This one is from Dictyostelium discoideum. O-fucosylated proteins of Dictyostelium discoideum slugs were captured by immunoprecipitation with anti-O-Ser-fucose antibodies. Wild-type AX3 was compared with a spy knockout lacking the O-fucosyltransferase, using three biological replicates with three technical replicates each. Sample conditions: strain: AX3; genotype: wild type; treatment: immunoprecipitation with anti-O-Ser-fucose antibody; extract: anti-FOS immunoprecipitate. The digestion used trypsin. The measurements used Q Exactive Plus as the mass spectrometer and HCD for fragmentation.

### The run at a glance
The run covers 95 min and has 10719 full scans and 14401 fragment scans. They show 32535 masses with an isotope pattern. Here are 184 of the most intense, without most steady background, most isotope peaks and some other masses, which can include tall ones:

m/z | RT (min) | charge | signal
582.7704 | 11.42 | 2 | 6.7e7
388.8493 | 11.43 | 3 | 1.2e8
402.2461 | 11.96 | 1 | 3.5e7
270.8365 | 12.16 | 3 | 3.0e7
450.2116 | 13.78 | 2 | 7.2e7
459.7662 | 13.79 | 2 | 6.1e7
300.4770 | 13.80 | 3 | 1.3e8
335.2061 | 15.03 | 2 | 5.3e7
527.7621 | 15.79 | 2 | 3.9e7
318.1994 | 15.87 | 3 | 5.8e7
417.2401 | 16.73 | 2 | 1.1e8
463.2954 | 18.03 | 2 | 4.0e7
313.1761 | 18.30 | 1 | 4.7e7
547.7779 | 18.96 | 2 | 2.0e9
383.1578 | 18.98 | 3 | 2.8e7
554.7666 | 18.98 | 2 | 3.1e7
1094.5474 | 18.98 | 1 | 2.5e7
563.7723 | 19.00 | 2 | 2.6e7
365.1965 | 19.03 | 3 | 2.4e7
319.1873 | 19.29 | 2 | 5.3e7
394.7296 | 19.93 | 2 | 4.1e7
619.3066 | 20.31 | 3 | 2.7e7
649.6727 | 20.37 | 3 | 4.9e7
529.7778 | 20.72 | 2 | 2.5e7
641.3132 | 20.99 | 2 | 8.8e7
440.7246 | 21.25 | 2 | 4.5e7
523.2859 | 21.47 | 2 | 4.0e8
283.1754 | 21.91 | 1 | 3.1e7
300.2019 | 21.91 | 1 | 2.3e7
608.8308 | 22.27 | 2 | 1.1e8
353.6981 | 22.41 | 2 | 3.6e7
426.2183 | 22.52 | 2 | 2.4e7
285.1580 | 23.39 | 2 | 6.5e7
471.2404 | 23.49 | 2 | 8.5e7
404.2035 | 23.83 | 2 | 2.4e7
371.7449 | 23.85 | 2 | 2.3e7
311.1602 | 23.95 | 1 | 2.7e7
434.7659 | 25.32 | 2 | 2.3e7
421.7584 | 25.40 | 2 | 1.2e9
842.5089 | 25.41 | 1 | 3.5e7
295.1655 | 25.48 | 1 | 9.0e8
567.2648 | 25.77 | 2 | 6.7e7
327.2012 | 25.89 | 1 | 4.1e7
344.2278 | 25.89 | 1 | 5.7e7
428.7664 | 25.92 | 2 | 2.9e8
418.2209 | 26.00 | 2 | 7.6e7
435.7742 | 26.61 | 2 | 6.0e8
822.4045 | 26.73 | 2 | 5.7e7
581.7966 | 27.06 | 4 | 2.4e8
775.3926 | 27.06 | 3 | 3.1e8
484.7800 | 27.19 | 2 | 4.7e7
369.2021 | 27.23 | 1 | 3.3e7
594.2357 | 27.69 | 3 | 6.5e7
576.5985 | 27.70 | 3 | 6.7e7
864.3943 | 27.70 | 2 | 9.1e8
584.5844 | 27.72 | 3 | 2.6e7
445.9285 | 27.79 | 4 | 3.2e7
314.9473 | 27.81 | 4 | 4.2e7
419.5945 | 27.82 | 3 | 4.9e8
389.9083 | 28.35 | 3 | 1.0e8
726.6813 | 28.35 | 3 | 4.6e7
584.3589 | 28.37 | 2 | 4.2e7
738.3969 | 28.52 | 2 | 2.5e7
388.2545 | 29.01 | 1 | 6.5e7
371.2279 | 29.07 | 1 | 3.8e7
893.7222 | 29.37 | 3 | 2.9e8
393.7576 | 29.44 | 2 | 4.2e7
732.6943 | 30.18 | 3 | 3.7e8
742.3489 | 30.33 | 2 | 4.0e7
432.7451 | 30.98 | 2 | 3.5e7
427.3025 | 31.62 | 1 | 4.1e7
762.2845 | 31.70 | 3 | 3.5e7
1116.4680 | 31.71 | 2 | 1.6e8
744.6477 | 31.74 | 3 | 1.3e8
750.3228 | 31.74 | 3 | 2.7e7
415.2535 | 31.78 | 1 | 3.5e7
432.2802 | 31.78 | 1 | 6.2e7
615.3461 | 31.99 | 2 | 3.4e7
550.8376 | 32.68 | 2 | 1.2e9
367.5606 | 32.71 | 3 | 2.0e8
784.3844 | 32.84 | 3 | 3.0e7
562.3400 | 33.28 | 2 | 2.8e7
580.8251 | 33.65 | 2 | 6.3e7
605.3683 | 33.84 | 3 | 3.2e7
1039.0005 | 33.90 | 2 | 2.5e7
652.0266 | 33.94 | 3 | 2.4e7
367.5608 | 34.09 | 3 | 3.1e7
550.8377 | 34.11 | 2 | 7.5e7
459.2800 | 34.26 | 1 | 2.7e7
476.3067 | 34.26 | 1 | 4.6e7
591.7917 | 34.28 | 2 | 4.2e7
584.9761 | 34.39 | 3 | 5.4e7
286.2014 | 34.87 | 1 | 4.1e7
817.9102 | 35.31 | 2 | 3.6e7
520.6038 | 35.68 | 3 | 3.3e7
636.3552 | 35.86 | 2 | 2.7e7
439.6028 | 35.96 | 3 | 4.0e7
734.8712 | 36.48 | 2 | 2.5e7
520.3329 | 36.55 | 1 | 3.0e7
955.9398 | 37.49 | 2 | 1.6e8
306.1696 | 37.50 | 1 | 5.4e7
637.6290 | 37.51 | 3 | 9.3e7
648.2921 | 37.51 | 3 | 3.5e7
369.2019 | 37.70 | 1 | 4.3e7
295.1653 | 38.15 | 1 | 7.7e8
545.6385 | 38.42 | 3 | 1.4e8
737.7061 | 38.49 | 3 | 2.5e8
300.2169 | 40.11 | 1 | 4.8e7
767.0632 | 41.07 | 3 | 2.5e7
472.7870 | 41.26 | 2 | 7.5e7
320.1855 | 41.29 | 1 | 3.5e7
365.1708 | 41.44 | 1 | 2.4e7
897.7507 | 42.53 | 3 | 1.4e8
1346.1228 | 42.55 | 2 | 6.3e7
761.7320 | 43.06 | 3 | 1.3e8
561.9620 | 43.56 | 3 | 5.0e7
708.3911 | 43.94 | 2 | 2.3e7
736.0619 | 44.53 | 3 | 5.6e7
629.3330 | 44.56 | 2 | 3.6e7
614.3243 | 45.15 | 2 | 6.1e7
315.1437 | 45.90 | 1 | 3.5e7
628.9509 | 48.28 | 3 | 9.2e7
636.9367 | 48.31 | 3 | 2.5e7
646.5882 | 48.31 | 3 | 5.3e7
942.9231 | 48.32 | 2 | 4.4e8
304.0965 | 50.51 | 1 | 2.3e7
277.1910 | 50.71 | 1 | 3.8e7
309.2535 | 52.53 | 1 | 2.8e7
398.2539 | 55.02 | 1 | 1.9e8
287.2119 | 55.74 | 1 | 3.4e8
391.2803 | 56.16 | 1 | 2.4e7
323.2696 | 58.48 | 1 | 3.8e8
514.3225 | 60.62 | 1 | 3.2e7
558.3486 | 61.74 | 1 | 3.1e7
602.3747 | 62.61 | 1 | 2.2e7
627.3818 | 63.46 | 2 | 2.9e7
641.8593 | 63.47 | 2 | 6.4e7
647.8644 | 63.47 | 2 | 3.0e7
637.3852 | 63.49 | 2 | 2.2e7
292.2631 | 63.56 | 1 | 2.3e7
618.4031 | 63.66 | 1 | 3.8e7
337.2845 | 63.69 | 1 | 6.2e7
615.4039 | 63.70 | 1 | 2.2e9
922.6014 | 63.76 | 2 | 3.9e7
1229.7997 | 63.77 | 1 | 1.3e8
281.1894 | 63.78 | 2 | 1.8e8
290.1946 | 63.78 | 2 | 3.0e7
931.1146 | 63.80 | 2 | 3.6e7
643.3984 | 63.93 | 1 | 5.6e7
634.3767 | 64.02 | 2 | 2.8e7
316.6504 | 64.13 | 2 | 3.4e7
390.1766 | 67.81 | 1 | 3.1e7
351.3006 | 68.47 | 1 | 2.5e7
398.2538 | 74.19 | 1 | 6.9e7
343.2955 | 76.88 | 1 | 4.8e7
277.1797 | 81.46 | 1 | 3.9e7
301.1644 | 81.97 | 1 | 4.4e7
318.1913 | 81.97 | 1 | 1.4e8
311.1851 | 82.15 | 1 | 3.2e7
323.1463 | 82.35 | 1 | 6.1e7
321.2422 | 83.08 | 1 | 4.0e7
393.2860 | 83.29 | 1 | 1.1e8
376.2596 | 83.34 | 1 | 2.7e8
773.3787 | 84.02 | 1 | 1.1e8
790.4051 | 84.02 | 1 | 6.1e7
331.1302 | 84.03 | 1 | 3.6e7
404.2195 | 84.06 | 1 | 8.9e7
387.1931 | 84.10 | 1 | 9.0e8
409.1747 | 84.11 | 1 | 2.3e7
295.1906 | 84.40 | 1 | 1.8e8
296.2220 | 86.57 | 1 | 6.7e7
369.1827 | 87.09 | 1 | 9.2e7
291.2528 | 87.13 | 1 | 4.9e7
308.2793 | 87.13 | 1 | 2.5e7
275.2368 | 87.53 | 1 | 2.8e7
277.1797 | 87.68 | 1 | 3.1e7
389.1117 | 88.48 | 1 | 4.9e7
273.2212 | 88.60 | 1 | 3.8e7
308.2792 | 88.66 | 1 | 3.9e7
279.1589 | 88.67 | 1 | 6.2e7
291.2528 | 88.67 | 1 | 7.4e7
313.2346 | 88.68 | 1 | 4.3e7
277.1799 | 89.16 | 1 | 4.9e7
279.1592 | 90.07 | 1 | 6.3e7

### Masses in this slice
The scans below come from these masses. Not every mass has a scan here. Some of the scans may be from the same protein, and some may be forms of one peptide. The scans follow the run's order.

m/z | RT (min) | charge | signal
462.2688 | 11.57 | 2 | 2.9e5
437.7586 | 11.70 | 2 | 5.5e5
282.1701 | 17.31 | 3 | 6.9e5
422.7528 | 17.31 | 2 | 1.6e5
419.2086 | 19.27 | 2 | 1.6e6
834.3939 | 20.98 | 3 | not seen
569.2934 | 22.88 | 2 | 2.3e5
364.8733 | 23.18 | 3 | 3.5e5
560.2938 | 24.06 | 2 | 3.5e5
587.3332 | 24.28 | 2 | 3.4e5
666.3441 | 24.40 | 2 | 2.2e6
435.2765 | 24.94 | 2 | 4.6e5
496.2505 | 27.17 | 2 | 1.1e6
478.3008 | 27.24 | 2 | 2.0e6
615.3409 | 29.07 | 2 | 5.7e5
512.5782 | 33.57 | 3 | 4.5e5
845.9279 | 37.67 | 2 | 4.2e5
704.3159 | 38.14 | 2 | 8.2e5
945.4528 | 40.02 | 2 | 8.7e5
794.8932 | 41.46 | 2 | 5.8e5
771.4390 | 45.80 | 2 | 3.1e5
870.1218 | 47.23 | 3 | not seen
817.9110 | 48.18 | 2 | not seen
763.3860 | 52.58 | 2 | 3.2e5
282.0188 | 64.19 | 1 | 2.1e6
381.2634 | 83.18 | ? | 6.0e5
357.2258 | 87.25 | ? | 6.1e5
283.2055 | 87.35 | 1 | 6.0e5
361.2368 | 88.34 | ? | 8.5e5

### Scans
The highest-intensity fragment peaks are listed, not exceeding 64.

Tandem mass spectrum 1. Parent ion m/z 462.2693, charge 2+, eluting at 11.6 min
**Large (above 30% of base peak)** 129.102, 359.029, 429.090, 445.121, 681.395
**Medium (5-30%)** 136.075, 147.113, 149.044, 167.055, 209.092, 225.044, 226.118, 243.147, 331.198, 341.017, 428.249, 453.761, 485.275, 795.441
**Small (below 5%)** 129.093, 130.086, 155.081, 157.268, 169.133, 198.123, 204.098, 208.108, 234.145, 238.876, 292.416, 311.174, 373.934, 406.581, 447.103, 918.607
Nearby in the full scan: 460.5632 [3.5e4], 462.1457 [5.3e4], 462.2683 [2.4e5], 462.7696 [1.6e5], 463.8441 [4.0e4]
Shortlist: {"KNPVGPPSK": "99%"}
Fragment annotation: 129.102 [y1-H2O], 681.395 [y7], 485.275 [y5], 428.249 [y4], 795.441 [y8], 226.118 [b2-NH3], 243.147 [b2], 331.198 [y3], 147.113 [y1], 453.761 [precursor-NH3^2+], 234.145 [y2], 311.174 [int NPV], 130.086 [y1-NH3]

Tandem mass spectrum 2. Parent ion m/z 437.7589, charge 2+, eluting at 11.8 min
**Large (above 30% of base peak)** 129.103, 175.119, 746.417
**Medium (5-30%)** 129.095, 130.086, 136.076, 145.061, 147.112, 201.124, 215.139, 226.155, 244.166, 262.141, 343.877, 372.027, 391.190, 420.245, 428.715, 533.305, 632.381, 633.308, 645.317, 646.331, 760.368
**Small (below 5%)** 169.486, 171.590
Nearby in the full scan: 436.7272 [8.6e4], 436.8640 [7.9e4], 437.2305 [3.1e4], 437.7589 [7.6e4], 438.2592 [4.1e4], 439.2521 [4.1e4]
Shortlist: {"KNVSSLAR": "90%"}
Fragment annotation: 746.417 [y7], 175.119 [y1], 533.305 [y5], 632.381 [y6]

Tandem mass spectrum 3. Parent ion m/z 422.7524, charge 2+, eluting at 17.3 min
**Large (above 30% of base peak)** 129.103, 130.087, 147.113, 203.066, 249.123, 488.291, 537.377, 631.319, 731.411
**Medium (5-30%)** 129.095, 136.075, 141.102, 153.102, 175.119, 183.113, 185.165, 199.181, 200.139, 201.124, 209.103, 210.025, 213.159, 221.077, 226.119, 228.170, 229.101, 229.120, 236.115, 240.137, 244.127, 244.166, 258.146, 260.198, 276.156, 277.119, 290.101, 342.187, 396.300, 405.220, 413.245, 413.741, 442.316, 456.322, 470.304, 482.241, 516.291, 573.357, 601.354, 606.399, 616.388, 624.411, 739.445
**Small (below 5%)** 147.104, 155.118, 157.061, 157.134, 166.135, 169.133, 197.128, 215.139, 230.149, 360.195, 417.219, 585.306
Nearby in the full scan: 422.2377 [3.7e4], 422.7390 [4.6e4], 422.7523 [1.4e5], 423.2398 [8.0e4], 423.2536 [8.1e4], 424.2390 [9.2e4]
Shortlist: {"IDKPMLK": "95%"}
Fragment annotation: 129.103 [y1-H2O], 147.113 [y1], 130.087 [y1-NH3], 488.291 [y4], 731.411 [y6], 413.741 [precursor-H2O^2+], 260.198 [y2], 616.388 [y5], 201.124 [a2], 229.120 [b2], 342.187 [int PML], 585.306 [b5]

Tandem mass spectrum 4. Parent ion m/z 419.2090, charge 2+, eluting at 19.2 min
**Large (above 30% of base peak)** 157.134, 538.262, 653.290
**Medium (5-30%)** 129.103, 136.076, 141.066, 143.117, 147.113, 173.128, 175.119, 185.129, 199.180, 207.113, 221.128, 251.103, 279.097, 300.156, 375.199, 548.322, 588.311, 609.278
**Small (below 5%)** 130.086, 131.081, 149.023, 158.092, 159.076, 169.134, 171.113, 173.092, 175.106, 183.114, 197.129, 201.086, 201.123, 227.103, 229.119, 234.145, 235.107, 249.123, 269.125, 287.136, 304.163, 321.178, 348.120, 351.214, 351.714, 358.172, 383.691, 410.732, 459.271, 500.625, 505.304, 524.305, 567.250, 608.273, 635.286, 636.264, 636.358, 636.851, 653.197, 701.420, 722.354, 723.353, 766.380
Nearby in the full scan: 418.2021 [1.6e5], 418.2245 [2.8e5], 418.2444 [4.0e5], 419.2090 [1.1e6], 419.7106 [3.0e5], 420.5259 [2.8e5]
Shortlist: {"ALDYAER": "99%"}
Fragment annotation: 653.290 [y5], 157.134 [a2], 538.262 [y4], 185.129 [b2], 175.119 [y1], 136.076 [imm(Y)], 375.199 [y3], 251.103 [int DY-CO], 300.156 [b3], 279.097 [int DY], 207.113 [int YA-CO], 235.107 [int YA], 766.380 [y6], 158.092 [y1-NH3], 201.086 [int AE], 287.136 [y2-NH3], 358.172 [y3-NH3], 201.123 [int LD-CO], 304.163 [y2], 229.119 [int LD], 383.691 [y6^2+], 173.092 [int AE-CO], 636.264 [y5-NH3]

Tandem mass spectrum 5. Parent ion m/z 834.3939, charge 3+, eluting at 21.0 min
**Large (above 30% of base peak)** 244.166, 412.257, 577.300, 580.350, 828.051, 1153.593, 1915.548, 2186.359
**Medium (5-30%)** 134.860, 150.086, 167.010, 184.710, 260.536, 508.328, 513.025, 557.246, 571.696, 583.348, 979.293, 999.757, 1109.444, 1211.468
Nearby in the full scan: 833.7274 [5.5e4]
Shortlist: {"TTPSANSAASNAGSEPSSGGSTPAPAPK picked at isotope +2": "60%"}
Fragment annotation: 1153.593 [y13], 577.300 [y13^2+], 244.166 [y2], 828.051 [precursor-NH3^3+], 412.257 [y4], 580.350 [y6]

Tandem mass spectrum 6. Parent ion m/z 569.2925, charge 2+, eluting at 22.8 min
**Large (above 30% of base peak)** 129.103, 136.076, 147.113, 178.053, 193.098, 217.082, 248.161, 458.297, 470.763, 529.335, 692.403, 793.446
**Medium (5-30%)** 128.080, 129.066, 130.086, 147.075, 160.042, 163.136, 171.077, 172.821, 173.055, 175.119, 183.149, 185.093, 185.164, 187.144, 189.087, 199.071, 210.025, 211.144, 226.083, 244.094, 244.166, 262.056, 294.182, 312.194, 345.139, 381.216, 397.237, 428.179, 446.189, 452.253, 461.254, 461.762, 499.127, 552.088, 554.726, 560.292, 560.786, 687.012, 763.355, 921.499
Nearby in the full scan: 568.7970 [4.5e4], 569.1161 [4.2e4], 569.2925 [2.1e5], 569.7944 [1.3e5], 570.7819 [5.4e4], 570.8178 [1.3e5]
Shortlist: {"TDQTYAPLTK": "99%"}
Fragment annotation: 136.076 [imm(Y)], 458.297 [y4], 129.103 [y1-H2O], 793.446 [y7], 692.403 [y6], 529.335 [y5], 217.082 [b2], 248.161 [y2], 147.113 [y1], 560.292 [precursor-H2O^2+], 189.087 [a2], 130.086 [y1-NH3], 452.253 [y8-H2O^2+], 345.139 [b3], 560.786 [precursor-NH3^2+], 921.499 [y8], 211.144 [int PL], 183.149 [int PL-CO], 312.194 [int PLT], 446.189 [b4], 244.094 [int DQ], 294.182 [int PLT-H2O], 428.179 [b4-H2O], 199.071 [b2-H2O], 461.254 [y8^2+]

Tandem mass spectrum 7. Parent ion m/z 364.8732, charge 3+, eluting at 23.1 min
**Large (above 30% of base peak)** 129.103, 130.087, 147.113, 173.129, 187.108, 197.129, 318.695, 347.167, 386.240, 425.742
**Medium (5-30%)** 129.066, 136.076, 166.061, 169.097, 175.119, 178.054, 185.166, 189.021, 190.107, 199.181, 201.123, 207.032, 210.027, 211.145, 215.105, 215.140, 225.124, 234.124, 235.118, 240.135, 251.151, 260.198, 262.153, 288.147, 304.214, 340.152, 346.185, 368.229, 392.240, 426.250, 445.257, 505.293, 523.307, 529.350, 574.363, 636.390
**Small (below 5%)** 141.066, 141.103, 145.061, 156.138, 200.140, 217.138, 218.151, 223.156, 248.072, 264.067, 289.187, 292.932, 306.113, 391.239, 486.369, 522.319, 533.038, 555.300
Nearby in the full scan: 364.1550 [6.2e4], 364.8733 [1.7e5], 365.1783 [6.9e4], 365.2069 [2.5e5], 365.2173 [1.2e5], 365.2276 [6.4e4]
Shortlist: {"ELDVIHPAAK": "99%"}
Fragment annotation: 130.087 [y1-NH3], 129.103 [y1-H2O], 386.240 [y4], 147.113 [y1], 425.742 [y8^2+], 318.695 [y6^2+], 368.229 [y7^2+], 262.153 [y5^2+], 201.123 [y2-NH3], 215.140 [a2], 225.124 [b2-H2O], 240.135 [int PAA], 340.152 [b3-H2O], 636.390 [y6], 200.140 [y2-H2O], 218.151 [y2], 289.187 [y3]

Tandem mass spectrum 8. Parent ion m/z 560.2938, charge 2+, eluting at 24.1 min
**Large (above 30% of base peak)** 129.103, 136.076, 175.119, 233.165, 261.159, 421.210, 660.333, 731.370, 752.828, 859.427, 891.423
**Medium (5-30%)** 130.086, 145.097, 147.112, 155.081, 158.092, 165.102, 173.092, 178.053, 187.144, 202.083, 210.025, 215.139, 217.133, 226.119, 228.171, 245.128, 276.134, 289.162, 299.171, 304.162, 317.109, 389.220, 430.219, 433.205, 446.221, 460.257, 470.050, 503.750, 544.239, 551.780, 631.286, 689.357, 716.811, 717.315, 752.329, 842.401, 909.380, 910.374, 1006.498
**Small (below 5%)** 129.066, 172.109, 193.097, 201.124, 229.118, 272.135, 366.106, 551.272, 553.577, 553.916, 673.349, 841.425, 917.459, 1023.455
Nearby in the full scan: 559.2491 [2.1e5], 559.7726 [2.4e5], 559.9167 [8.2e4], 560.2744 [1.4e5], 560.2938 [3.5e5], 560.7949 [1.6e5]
Shortlist: {"IFQAVQEER": "99%"}
Fragment annotation: 859.427 [y7], 731.370 [y6], 233.165 [a2], 660.333 [y5], 175.119 [y1], 261.159 [b2], 421.210 [y7-H2O^2+], 304.162 [y2], 389.220 [b3], 276.134 [int FQ], 430.219 [y7^2+], 842.401 [y7-NH3], 503.750 [y8^2+], 1006.498 [y8], 433.205 [y3], 544.239 [y4-NH3], 299.171 [int QAV], 551.780 [precursor-NH3^2+], 460.257 [b4], 158.092 [y1-NH3], 841.425 [y7-H2O]

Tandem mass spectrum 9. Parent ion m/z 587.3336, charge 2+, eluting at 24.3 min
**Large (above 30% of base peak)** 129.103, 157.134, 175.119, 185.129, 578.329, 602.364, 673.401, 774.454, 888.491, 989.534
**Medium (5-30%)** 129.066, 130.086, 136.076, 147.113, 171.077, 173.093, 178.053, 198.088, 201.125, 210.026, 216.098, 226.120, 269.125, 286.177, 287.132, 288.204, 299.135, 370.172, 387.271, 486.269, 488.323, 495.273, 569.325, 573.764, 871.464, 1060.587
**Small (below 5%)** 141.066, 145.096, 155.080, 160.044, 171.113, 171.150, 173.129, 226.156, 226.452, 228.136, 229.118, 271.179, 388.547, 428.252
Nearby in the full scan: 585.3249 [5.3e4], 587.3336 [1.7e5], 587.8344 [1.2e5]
Shortlist: {"LATNTANTVLR": "99%"}
Fragment annotation: 578.329 [precursor-H2O^2+], 673.401 [y6], 175.119 [y1], 185.129 [b2], 989.534 [y9], 888.491 [y8], 157.134 [a2], 774.454 [y7], 602.364 [y5], 216.098 [int TN], 495.273 [y9^2+], 486.269 [y9-H2O^2+], 288.204 [y2], 488.323 [y4], 387.271 [y3], 198.088 [int TN-H2O], 286.177 [b3], 201.125 [int TV], 173.093 [int AT], 871.464 [y8-NH3], 428.252 [int NTVL], 173.129 [int TV-CO], 271.179 [y2-NH3], 145.096 [int AT-CO], 155.080 [int AT-H2O]

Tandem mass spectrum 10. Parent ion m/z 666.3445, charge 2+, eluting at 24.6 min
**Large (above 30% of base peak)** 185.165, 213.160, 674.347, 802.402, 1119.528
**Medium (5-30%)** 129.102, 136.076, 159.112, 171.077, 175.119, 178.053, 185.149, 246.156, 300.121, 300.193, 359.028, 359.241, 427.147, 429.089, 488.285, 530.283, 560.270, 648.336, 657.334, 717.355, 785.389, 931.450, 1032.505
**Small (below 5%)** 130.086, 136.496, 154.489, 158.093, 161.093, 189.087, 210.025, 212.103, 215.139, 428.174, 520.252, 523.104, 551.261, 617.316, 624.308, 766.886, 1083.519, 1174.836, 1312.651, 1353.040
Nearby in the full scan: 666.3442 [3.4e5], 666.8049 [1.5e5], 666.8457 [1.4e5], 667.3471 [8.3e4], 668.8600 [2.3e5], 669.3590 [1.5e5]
Shortlist: {"VISTEQGEELAR": "99%"}
Fragment annotation: 1119.528 [y10], 185.165 [a2], 213.160 [b2], 802.402 [y7], 674.347 [y6], 175.119 [y1], 931.450 [y8], 560.270 [y10^2+], 1032.505 [y9], 359.241 [y3], 246.156 [y2], 488.285 [y4], 785.389 [y7-NH3], 171.077 [int ST-H2O], 657.334 [precursor-H2O^2+], 530.283 [b5], 300.193 [b3], 189.087 [int ST], 551.261 [y10-H2O^2+], 161.093 [int ST-CO], 158.093 [y1-NH3]

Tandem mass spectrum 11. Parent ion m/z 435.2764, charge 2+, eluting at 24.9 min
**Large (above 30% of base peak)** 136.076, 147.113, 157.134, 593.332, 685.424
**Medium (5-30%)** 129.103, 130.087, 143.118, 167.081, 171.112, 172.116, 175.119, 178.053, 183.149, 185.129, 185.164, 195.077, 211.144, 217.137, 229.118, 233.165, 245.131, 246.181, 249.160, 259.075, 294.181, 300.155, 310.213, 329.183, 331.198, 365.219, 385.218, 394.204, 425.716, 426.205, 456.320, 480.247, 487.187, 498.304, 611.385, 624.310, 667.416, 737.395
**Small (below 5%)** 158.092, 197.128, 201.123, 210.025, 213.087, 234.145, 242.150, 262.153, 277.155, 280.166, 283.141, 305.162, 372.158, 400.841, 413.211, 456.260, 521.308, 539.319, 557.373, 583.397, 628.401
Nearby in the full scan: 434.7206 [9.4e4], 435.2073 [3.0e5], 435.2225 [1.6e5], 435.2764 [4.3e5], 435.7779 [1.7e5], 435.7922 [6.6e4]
Shortlist: {"AIGATPLVK": "99%"}
Fragment annotation: 685.424 [y7], 157.134 [a2], 147.113 [y1], 129.103 [y1-H2O], 185.129 [b2], 130.087 [y1-NH3], 456.320 [y4], 246.181 [y2], 667.416 [y7-H2O], 310.213 [int PLV], 628.401 [y6], 242.150 [b3]

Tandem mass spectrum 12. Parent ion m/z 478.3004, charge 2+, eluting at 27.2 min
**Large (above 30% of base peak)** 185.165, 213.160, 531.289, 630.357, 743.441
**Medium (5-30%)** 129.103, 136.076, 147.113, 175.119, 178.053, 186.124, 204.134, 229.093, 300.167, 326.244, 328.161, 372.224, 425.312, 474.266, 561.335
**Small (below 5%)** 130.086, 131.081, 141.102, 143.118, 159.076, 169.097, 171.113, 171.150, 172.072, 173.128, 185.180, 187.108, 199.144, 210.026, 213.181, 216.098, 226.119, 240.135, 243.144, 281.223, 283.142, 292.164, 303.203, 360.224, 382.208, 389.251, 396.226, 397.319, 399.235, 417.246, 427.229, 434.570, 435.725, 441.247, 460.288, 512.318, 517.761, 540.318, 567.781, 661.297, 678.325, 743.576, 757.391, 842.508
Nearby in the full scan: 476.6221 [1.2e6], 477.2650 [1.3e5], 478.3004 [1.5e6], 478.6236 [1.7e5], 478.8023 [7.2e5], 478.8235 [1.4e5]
Shortlist: {"LVIVGGGGVGK": "99%"}
Fragment annotation: 185.165 [a2], 213.160 [b2], 743.441 [y9], 531.289 [y7], 630.357 [y8], 326.244 [b3], 204.134 [y2], 129.103 [y1-H2O], 372.224 [y9^2+], 474.266 [y6], 229.093 [int GGGG], 425.312 [b4], 147.113 [y1], 186.124 [y2-H2O], 303.203 [y3], 130.086 [y1-NH3], 360.224 [y4], 397.319 [a4], 417.246 [y5], 842.508 [y10], 172.072 [int GGG], 187.108 [y2-NH3]

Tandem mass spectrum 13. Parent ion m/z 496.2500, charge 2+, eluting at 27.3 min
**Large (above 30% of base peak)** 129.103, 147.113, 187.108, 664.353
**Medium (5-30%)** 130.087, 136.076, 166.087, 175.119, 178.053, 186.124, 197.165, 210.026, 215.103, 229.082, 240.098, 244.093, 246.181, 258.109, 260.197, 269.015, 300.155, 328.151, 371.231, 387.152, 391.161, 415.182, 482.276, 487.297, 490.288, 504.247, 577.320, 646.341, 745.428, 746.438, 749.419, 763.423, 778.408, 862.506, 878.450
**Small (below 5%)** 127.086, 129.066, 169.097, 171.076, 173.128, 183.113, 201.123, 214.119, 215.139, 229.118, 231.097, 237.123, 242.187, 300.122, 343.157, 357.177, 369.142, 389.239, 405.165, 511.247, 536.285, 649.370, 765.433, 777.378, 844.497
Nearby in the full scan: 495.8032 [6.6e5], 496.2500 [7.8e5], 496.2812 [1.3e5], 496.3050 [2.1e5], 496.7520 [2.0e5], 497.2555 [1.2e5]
Shortlist: {"[Acetyl]-ADVSSTELK": "99%"}
Fragment annotation: 664.353 [y6], 129.103 [y1-H2O], 187.108 [int VS], 147.113 [y1], 300.155 [a3], 229.082 [b2], 130.087 [y1-NH3], 577.320 [y5], 328.151 [b3], 260.197 [y2], 763.423 [y7], 878.450 [y8], 215.103 [int DV], 415.182 [b4], 371.231 [y3-H2O], 646.341 [y6-H2O], 490.288 [y4], 231.097 [int TE], 169.097 [int VS-H2O], 405.165 [int SSTE], 389.239 [y3], 242.187 [y2-H2O]

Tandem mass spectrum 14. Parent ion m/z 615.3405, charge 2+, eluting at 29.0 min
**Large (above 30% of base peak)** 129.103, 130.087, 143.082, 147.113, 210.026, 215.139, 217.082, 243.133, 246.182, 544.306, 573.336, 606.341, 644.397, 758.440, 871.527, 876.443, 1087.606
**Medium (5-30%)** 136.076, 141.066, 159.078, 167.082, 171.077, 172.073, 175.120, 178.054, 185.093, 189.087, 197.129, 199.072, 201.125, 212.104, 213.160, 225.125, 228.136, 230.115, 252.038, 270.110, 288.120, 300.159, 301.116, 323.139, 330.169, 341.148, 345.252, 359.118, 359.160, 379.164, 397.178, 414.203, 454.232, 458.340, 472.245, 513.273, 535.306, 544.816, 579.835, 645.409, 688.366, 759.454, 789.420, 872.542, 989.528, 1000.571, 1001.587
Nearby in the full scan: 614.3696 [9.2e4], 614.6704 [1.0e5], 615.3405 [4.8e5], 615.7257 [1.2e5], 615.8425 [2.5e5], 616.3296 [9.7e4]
Shortlist: {"AASELNGELVVK": "99%"}
Fragment annotation: 758.440 [y7], 871.527 [y8], 147.113 [y1], 143.082 [b2], 217.082 [int SE], 129.103 [y1-H2O], 246.182 [y2], 544.306 [y10^2+], 606.341 [precursor-H2O^2+], 644.397 [y6], 1087.606 [y10], 130.087 [y1-NH3], 189.087 [int SE-CO], 414.203 [int ELNG], 230.115 [b3], 359.160 [b4], 458.340 [y4], 212.104 [b3-H2O], 341.148 [b4-H2O], 301.116 [int NGE], 472.245 [b5], 300.159 [int GEL], 345.252 [y3], 199.072 [int SE-H2O], 172.073 [int NG], 1000.571 [y9], 270.110 [int ASE-H2O], 330.169 [int SEL], 228.136 [int LN], 213.160 [int LV], 288.120 [int ASE], 454.232 [b5-H2O], 535.306 [y10-H2O^2+], 141.066 [int AS-H2O], 159.078 [int AS]
Likely also present: EIISTDPSITR [z=2] - 175.120 [y1], 243.133 [b2], 573.336 [y5], 688.366 [y6], 876.443 [y8], 989.528 [y9]

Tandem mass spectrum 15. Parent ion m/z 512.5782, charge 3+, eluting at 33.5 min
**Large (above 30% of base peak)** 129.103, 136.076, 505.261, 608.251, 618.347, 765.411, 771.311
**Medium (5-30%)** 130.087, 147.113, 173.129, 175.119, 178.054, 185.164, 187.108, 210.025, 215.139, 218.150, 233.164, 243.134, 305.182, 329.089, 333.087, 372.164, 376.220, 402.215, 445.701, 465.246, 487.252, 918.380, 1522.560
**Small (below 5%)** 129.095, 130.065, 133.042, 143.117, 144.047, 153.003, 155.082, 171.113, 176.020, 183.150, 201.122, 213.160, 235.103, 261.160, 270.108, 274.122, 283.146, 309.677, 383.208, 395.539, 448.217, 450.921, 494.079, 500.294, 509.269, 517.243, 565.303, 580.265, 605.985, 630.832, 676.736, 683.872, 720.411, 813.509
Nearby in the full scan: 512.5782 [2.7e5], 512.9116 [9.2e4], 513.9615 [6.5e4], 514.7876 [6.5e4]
Shortlist: {"KFGDC[Carbamidomethyl]YFLEASAK": "99%"}
Fragment annotation: 136.076 [imm(Y)], 618.347 [y6], 505.261 [y5], 129.103 [y1-H2O], 771.311 [b6], 608.251 [b5], 765.411 [y7], 376.220 [y4], 147.113 [y1], 918.380 [b7], 305.182 [y3], 130.087 [y1-NH3], 218.150 [y2], 487.252 [y5-H2O], 215.139 [int LE-CO], 243.134 [int LE], 233.164 [int FL-CO], 333.087 [int GDC[Carbamidomethyl]], 201.122 [y2-NH3], 261.160 [int FL], 309.677 [y6^2+], 383.208 [y7^2+], 448.217 [b4], 133.042 [imm(C(cam))]

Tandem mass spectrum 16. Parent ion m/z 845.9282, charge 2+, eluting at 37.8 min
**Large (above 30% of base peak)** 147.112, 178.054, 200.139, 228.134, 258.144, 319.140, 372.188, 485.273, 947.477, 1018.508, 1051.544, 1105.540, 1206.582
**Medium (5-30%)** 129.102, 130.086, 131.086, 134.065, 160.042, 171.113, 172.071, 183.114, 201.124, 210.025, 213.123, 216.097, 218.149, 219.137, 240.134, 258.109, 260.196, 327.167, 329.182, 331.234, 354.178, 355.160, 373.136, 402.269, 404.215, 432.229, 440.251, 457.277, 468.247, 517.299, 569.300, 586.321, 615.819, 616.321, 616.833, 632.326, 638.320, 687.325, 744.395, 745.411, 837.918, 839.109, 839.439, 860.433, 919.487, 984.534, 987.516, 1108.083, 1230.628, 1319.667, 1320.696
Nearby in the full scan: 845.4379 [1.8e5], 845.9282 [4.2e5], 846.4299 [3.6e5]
Shortlist: {"SGLNITSASDLDDAAIK": "99%"}
Fragment annotation: 1206.582 [y12], 372.188 [b4], 1105.540 [y11], 947.477 [y9], 228.134 [int LN], 200.139 [int LN-CO], 485.273 [b5], 147.112 [y1], 258.144 [b3], 1018.508 [y10], 517.299 [y5], 468.247 [b5-NH3], 260.196 [y2], 860.433 [y8], 402.269 [y4], 129.102 [y1-H2O], 745.411 [y7], 354.178 [b4-H2O], 457.277 [a5], 744.395 [b8], 1319.667 [y13], 373.136 [int DDAA], 586.321 [b6], 331.234 [y3], 355.160 [b4-NH3], 258.109 [int DAA], 240.134 [b3-H2O], 569.300 [b6-NH3], 130.086 [y1-NH3], 171.113 [int GL], 632.326 [y6], 329.182 [int NIT]

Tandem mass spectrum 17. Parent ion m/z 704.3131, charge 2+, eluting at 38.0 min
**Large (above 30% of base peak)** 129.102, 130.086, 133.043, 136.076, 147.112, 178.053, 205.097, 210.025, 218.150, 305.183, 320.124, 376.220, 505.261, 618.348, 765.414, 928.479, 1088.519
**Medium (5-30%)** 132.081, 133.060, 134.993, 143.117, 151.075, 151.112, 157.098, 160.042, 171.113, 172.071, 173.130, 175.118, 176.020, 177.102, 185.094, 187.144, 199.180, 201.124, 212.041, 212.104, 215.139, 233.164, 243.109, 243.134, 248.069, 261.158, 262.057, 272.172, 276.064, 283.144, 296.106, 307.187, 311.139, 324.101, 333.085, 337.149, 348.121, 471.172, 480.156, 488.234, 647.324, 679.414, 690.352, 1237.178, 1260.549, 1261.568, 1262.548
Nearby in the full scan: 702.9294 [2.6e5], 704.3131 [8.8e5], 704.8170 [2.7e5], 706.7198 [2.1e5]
Relative to scan 15, the neutral mass is about 128.10 Da lighter. Recurring here: scan 15's y1, y2, y3, y4, y5, y6 and y7. Shifted by that mass: scan 15's b4 to 320.124 (b3 here), b5 to 480.156 (b4 here).
Shortlist: {"FGDC[Carbamidomethyl]YFLEASAK": "99%"}
Fragment annotation: 136.076 [imm(Y)], 765.414 [y7], 928.479 [y8], 376.220 [y4], 505.261 [y5], 129.102 [y1-H2O], 618.348 [y6], 305.183 [y3], 205.097 [b2], 147.112 [y1], 320.124 [b3], 130.086 [y1-NH3], 133.043 [imm(C(cam))], 218.150 [y2], 1088.519 [y9], 276.064 [int DC[Carbamidomethyl]], 243.134 [int LE], 1260.549 [y11], 201.124 [y2-NH3], 333.085 [int GDC[Carbamidomethyl]], 488.234 [y5-NH3], 233.164 [int FL-CO], 296.106 [int C[Carbamidomethyl]Y-CO], 177.102 [a2], 480.156 [b4], 471.172 [int C[Carbamidomethyl]YF], 261.158 [int FL], 283.144 [int YF-CO], 215.139 [int LE-CO], 311.139 [int YF], 324.101 [int C[Carbamidomethyl]Y], 248.069 [int DC[Carbamidomethyl]-CO]

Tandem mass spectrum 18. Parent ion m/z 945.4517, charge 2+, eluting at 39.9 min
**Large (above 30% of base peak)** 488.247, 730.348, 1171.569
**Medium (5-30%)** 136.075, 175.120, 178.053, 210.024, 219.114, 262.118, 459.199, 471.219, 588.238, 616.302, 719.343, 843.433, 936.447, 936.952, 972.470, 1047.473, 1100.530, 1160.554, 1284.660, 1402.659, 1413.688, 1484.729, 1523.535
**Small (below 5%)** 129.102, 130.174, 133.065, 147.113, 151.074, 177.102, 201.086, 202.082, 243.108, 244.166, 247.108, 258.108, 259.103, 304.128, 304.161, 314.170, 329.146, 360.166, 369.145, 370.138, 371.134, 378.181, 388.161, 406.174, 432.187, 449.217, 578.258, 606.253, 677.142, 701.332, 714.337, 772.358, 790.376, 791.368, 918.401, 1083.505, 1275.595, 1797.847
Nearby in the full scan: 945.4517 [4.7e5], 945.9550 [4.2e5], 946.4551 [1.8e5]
Shortlist: {"GSGGFAELAQEINQPSER": "99%"}
Fragment annotation: 488.247 [y4], 1171.569 [y10], 730.348 [y6], 843.433 [y7], 1100.530 [y9], 1284.660 [y11], 175.120 [y1], 972.470 [y8], 1402.659 [b14], 616.302 [y5], 1484.729 [y13], 1413.688 [y12], 471.219 [y4-NH3], 936.952 [precursor-NH3^2+], 459.199 [b6-H2O], 588.238 [b7-H2O], 262.118 [int GGF], 1160.554 [b12], 219.114 [int FA], 719.343 [b8], 1047.473 [b11], 936.447 [precursor-H2O^2+], 790.376 [b9], 701.332 [b8-H2O], 1083.505 [y9-NH3], 201.086 [int AE], 329.146 [int AQE], 406.174 [b5], 388.161 [b5-H2O], 772.358 [b9-H2O], 259.103 [b4], 314.170 [int AEL], 304.161 [y2], 243.108 [int NQ], 578.258 [a7], 606.253 [b7], 202.082 [b3], 258.108 [int QE]

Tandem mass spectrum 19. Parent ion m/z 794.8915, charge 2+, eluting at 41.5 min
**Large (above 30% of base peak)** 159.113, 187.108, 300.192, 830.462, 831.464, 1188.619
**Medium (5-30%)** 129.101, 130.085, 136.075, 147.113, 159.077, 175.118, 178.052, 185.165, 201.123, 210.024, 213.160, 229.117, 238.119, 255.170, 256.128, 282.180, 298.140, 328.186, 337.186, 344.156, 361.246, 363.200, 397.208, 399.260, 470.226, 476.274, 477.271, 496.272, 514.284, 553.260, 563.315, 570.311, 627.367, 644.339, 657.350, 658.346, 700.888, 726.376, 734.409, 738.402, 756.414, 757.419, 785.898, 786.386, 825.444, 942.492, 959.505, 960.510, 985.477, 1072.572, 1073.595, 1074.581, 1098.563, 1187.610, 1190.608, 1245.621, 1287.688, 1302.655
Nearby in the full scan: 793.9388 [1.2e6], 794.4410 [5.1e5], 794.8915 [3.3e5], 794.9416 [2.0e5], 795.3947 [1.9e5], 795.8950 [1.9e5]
Shortlist: {"TGQGFLC[Carbamidomethyl]VYSITSR": "99%"}
Fragment annotation: 985.477 [y8], 1098.563 [y9], 726.376 [y6], 476.274 [y4], 563.315 [y5], 1302.655 [y11], 363.200 [y3], 825.444 [y7], 159.077 [b2], 136.075 [imm(Y)], 175.118 [y1], 1245.621 [y10], 344.156 [b4], 785.898 [precursor-H2O^2+], 786.386 [precursor-NH3^2+]
Likely also present: SVLVDLEPGTVDTIK [z=2] - 147.113 [y1], 187.108 [b2], 300.192 [b3], 361.246 [y3], 399.260 [b4], 514.284 [b5], 627.367 [b6], 756.414 [b7], 830.462 [y8], 959.505 [y9], 1187.610 [y11]

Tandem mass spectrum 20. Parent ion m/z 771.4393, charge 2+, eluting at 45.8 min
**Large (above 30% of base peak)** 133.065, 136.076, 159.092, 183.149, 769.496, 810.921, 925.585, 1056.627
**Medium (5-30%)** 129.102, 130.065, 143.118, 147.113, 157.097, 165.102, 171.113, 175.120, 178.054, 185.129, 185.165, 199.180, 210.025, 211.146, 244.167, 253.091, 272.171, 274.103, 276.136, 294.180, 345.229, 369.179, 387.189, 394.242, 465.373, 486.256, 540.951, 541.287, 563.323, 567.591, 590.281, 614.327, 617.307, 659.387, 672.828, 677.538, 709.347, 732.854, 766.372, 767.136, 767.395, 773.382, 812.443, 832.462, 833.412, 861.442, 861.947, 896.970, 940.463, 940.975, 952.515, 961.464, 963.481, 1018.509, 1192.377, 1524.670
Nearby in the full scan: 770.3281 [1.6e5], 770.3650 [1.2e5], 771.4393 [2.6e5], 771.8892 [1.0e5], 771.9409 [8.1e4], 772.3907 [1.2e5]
Shortlist: {"LASDVMGVPTLIVAR": "99%"}
Fragment annotation: 769.496 [y7], 925.585 [y9], 1056.627 [y10], 175.120 [y1], 773.382 [b8], 244.167 [a3], 185.129 [b2], 486.256 [b5], 387.189 [b4], 345.229 [y3], 274.103 [int ASD], 369.179 [b4-H2O]

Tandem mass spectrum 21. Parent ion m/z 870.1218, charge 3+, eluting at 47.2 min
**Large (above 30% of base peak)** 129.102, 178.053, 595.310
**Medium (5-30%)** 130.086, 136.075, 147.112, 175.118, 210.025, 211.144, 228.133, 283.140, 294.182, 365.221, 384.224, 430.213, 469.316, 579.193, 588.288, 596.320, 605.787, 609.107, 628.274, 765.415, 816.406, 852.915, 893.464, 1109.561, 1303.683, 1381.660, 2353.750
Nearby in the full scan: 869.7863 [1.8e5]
Shortlist: {"LKGGIPANFLDVGGSASEQAVTEAFK picked at isotope +2": "90%"}
Fragment annotation: 129.102 [y1-H2O], 595.310 [y5], 1109.561 [y10], 765.415 [y7], 469.316 [b5], 1381.660 [y14], 147.112 [y1], 1303.683 [precursor^2+], 430.213 [int PANF], 294.182 [y2], 283.140 [int PAN], 893.464 [y8], 228.133 [int GGI], 365.221 [y3], 130.086 [y1-NH3]

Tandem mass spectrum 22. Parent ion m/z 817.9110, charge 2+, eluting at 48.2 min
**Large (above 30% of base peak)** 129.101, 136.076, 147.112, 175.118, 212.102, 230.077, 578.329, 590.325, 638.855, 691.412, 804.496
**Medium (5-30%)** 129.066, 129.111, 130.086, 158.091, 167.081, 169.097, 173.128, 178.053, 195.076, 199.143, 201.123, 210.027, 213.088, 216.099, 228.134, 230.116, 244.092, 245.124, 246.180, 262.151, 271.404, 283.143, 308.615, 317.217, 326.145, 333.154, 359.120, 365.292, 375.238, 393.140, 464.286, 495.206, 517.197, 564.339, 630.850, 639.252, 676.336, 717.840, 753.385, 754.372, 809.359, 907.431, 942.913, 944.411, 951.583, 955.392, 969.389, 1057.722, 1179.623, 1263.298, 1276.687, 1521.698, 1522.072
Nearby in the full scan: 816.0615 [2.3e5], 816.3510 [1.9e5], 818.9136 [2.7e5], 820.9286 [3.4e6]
Shortlist: {"AGDDPNNFLINFAVK": "99%"}
Fragment annotation: 638.855 [y11^2+], 590.325 [y10^2+], 578.329 [y5], 804.496 [y7], 129.101 [y1-H2O], 147.112 [y1], 691.412 [y6], 130.086 [y1-NH3], 333.154 [int NFA], 317.217 [y3], 359.120 [b4], 244.092 [b3], 246.180 [y2], 216.099 [a3], 944.411 [b9], 464.286 [y4], 326.145 [int PNN], 129.066 [b2]

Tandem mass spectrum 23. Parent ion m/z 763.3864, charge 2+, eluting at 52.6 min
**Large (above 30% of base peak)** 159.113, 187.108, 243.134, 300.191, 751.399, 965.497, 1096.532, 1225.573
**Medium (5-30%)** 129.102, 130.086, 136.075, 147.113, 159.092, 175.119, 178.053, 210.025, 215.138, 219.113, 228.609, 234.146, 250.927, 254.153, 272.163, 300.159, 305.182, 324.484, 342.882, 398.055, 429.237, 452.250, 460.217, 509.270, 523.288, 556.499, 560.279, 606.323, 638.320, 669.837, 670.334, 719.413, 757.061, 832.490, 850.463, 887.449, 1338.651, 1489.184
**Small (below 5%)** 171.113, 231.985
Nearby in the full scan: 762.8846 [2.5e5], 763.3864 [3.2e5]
Shortlist: {"SVLEMDVLDAFASK picked at isotope +1": "99%"}
Fragment annotation: 159.113 [a2], 187.108 [b2], 1096.532 [y10], 965.497 [y9], 751.399 [y7], 243.134 [int LE], 1225.573 [y11], 300.191 [b3], 305.182 [y3], 638.320 [y6], 670.334 [y12^2+ iso1], 452.250 [y4], 669.837 [y12^2+], 215.138 [int LE-CO], 129.102 [y1-H2O], 429.237 [b4], 234.146 [y2], 523.288 [y5], 1338.651 [y12], 147.113 [y1], 130.086 [y1-NH3], 850.463 [y8], 887.449 [b8], 560.279 [b5], 219.113 [int AF]

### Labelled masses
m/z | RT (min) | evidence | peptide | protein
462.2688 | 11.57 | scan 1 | KNPVGPPSK | rapA
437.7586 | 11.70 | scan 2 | KNVSSLAR | rpl8
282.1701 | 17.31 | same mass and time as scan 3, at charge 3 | IDKPMLK | rpl8
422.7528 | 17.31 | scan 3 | IDKPMLK | rpl8
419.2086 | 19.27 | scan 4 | ALDYAER | rpl8
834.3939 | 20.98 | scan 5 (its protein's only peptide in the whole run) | TTPSANSAASNAGSEPSSGGSTPAPAPK picked at isotope +2 (uncertain) | vasp, if the peptide is right (rests on one peptide)
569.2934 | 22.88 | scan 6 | TDQTYAPLTK | ogdh
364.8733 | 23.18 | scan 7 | ELDVIHPAAK | cct8
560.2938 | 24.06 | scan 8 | IFQAVQEER | ppp6c
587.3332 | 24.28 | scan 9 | LATNTANTVLR | cct8
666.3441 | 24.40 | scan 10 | VISTEQGEELAR | rapA
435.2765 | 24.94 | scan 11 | AIGATPLVK | cct8
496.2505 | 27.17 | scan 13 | [Acetyl]-ADVSSTELK | coaA
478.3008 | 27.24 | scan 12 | LVIVGGGGVGK | rasG (or a close relative)
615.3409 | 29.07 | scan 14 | AASELNGELVVK | scsB
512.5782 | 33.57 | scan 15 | KFGDC[Carbamidomethyl]YFLEASAK | rapA
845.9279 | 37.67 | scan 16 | SGLNITSASDLDDAAIK | scsB
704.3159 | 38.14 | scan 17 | FGDC[Carbamidomethyl]YFLEASAK | rapA
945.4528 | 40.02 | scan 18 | GSGGFAELAQEINQPSER | coaA
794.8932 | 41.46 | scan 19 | TGQGFLC[Carbamidomethyl]VYSITSR | rasG (or a close relative)
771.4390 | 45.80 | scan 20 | LASDVMGVPTLIVAR | isocitrate lyase (Q558S7)
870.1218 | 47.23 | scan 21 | LKGGIPANFLDVGGSASEQAVTEAFK picked at isotope +2 | scsB
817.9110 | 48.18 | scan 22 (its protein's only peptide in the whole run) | AGDDPNNFLINFAVK | vasp (rests on one peptide)
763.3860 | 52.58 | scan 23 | SVLEMDVLDAFASK picked at isotope +1 | cct8
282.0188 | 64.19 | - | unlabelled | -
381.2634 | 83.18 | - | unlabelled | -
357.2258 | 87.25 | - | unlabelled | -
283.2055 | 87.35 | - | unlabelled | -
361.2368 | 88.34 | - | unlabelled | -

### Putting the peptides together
- Scans 1, 10, 15 and 17: 4 peptides of Ras-related protein rapA (rapA, P18613). These scans cover residues 127-151 and 170-178 of its 186 residues.
- Scans 2, 3 and 4: 3 peptides of Large ribosomal subunit protein uL2 (rpl8, P13023). These scans cover residues 32-38, 157-164 and 176-182 of its 255 residues.
- Scans 7, 9, 11 and 23: 4 peptides of T-complex protein 1 subunit theta (cct8, Q552J0). These scans cover residues 68-77, 321-329, 483-496 and 502-512 of its 537 residues.
- Scans 12 and 19: 2 peptides of Ras-like protein rasG (rasG, P15064). These scans cover residues 6-16 and 74-87 of its 189 residues. Each could also come from a close relative.
- Scans 13 and 18: 2 peptides of Coactosin (coaA, P34121). These scans cover residues 2-10 and 42-59 of its 146 residues.
- Scans 14, 16 and 21: 3 peptides of Succinate--CoA ligase [GDP-forming] subunit beta, mitochondrial (scsB, Q869S7). These scans cover residues 60-71, 311-336 and 397-413 of its 420 residues.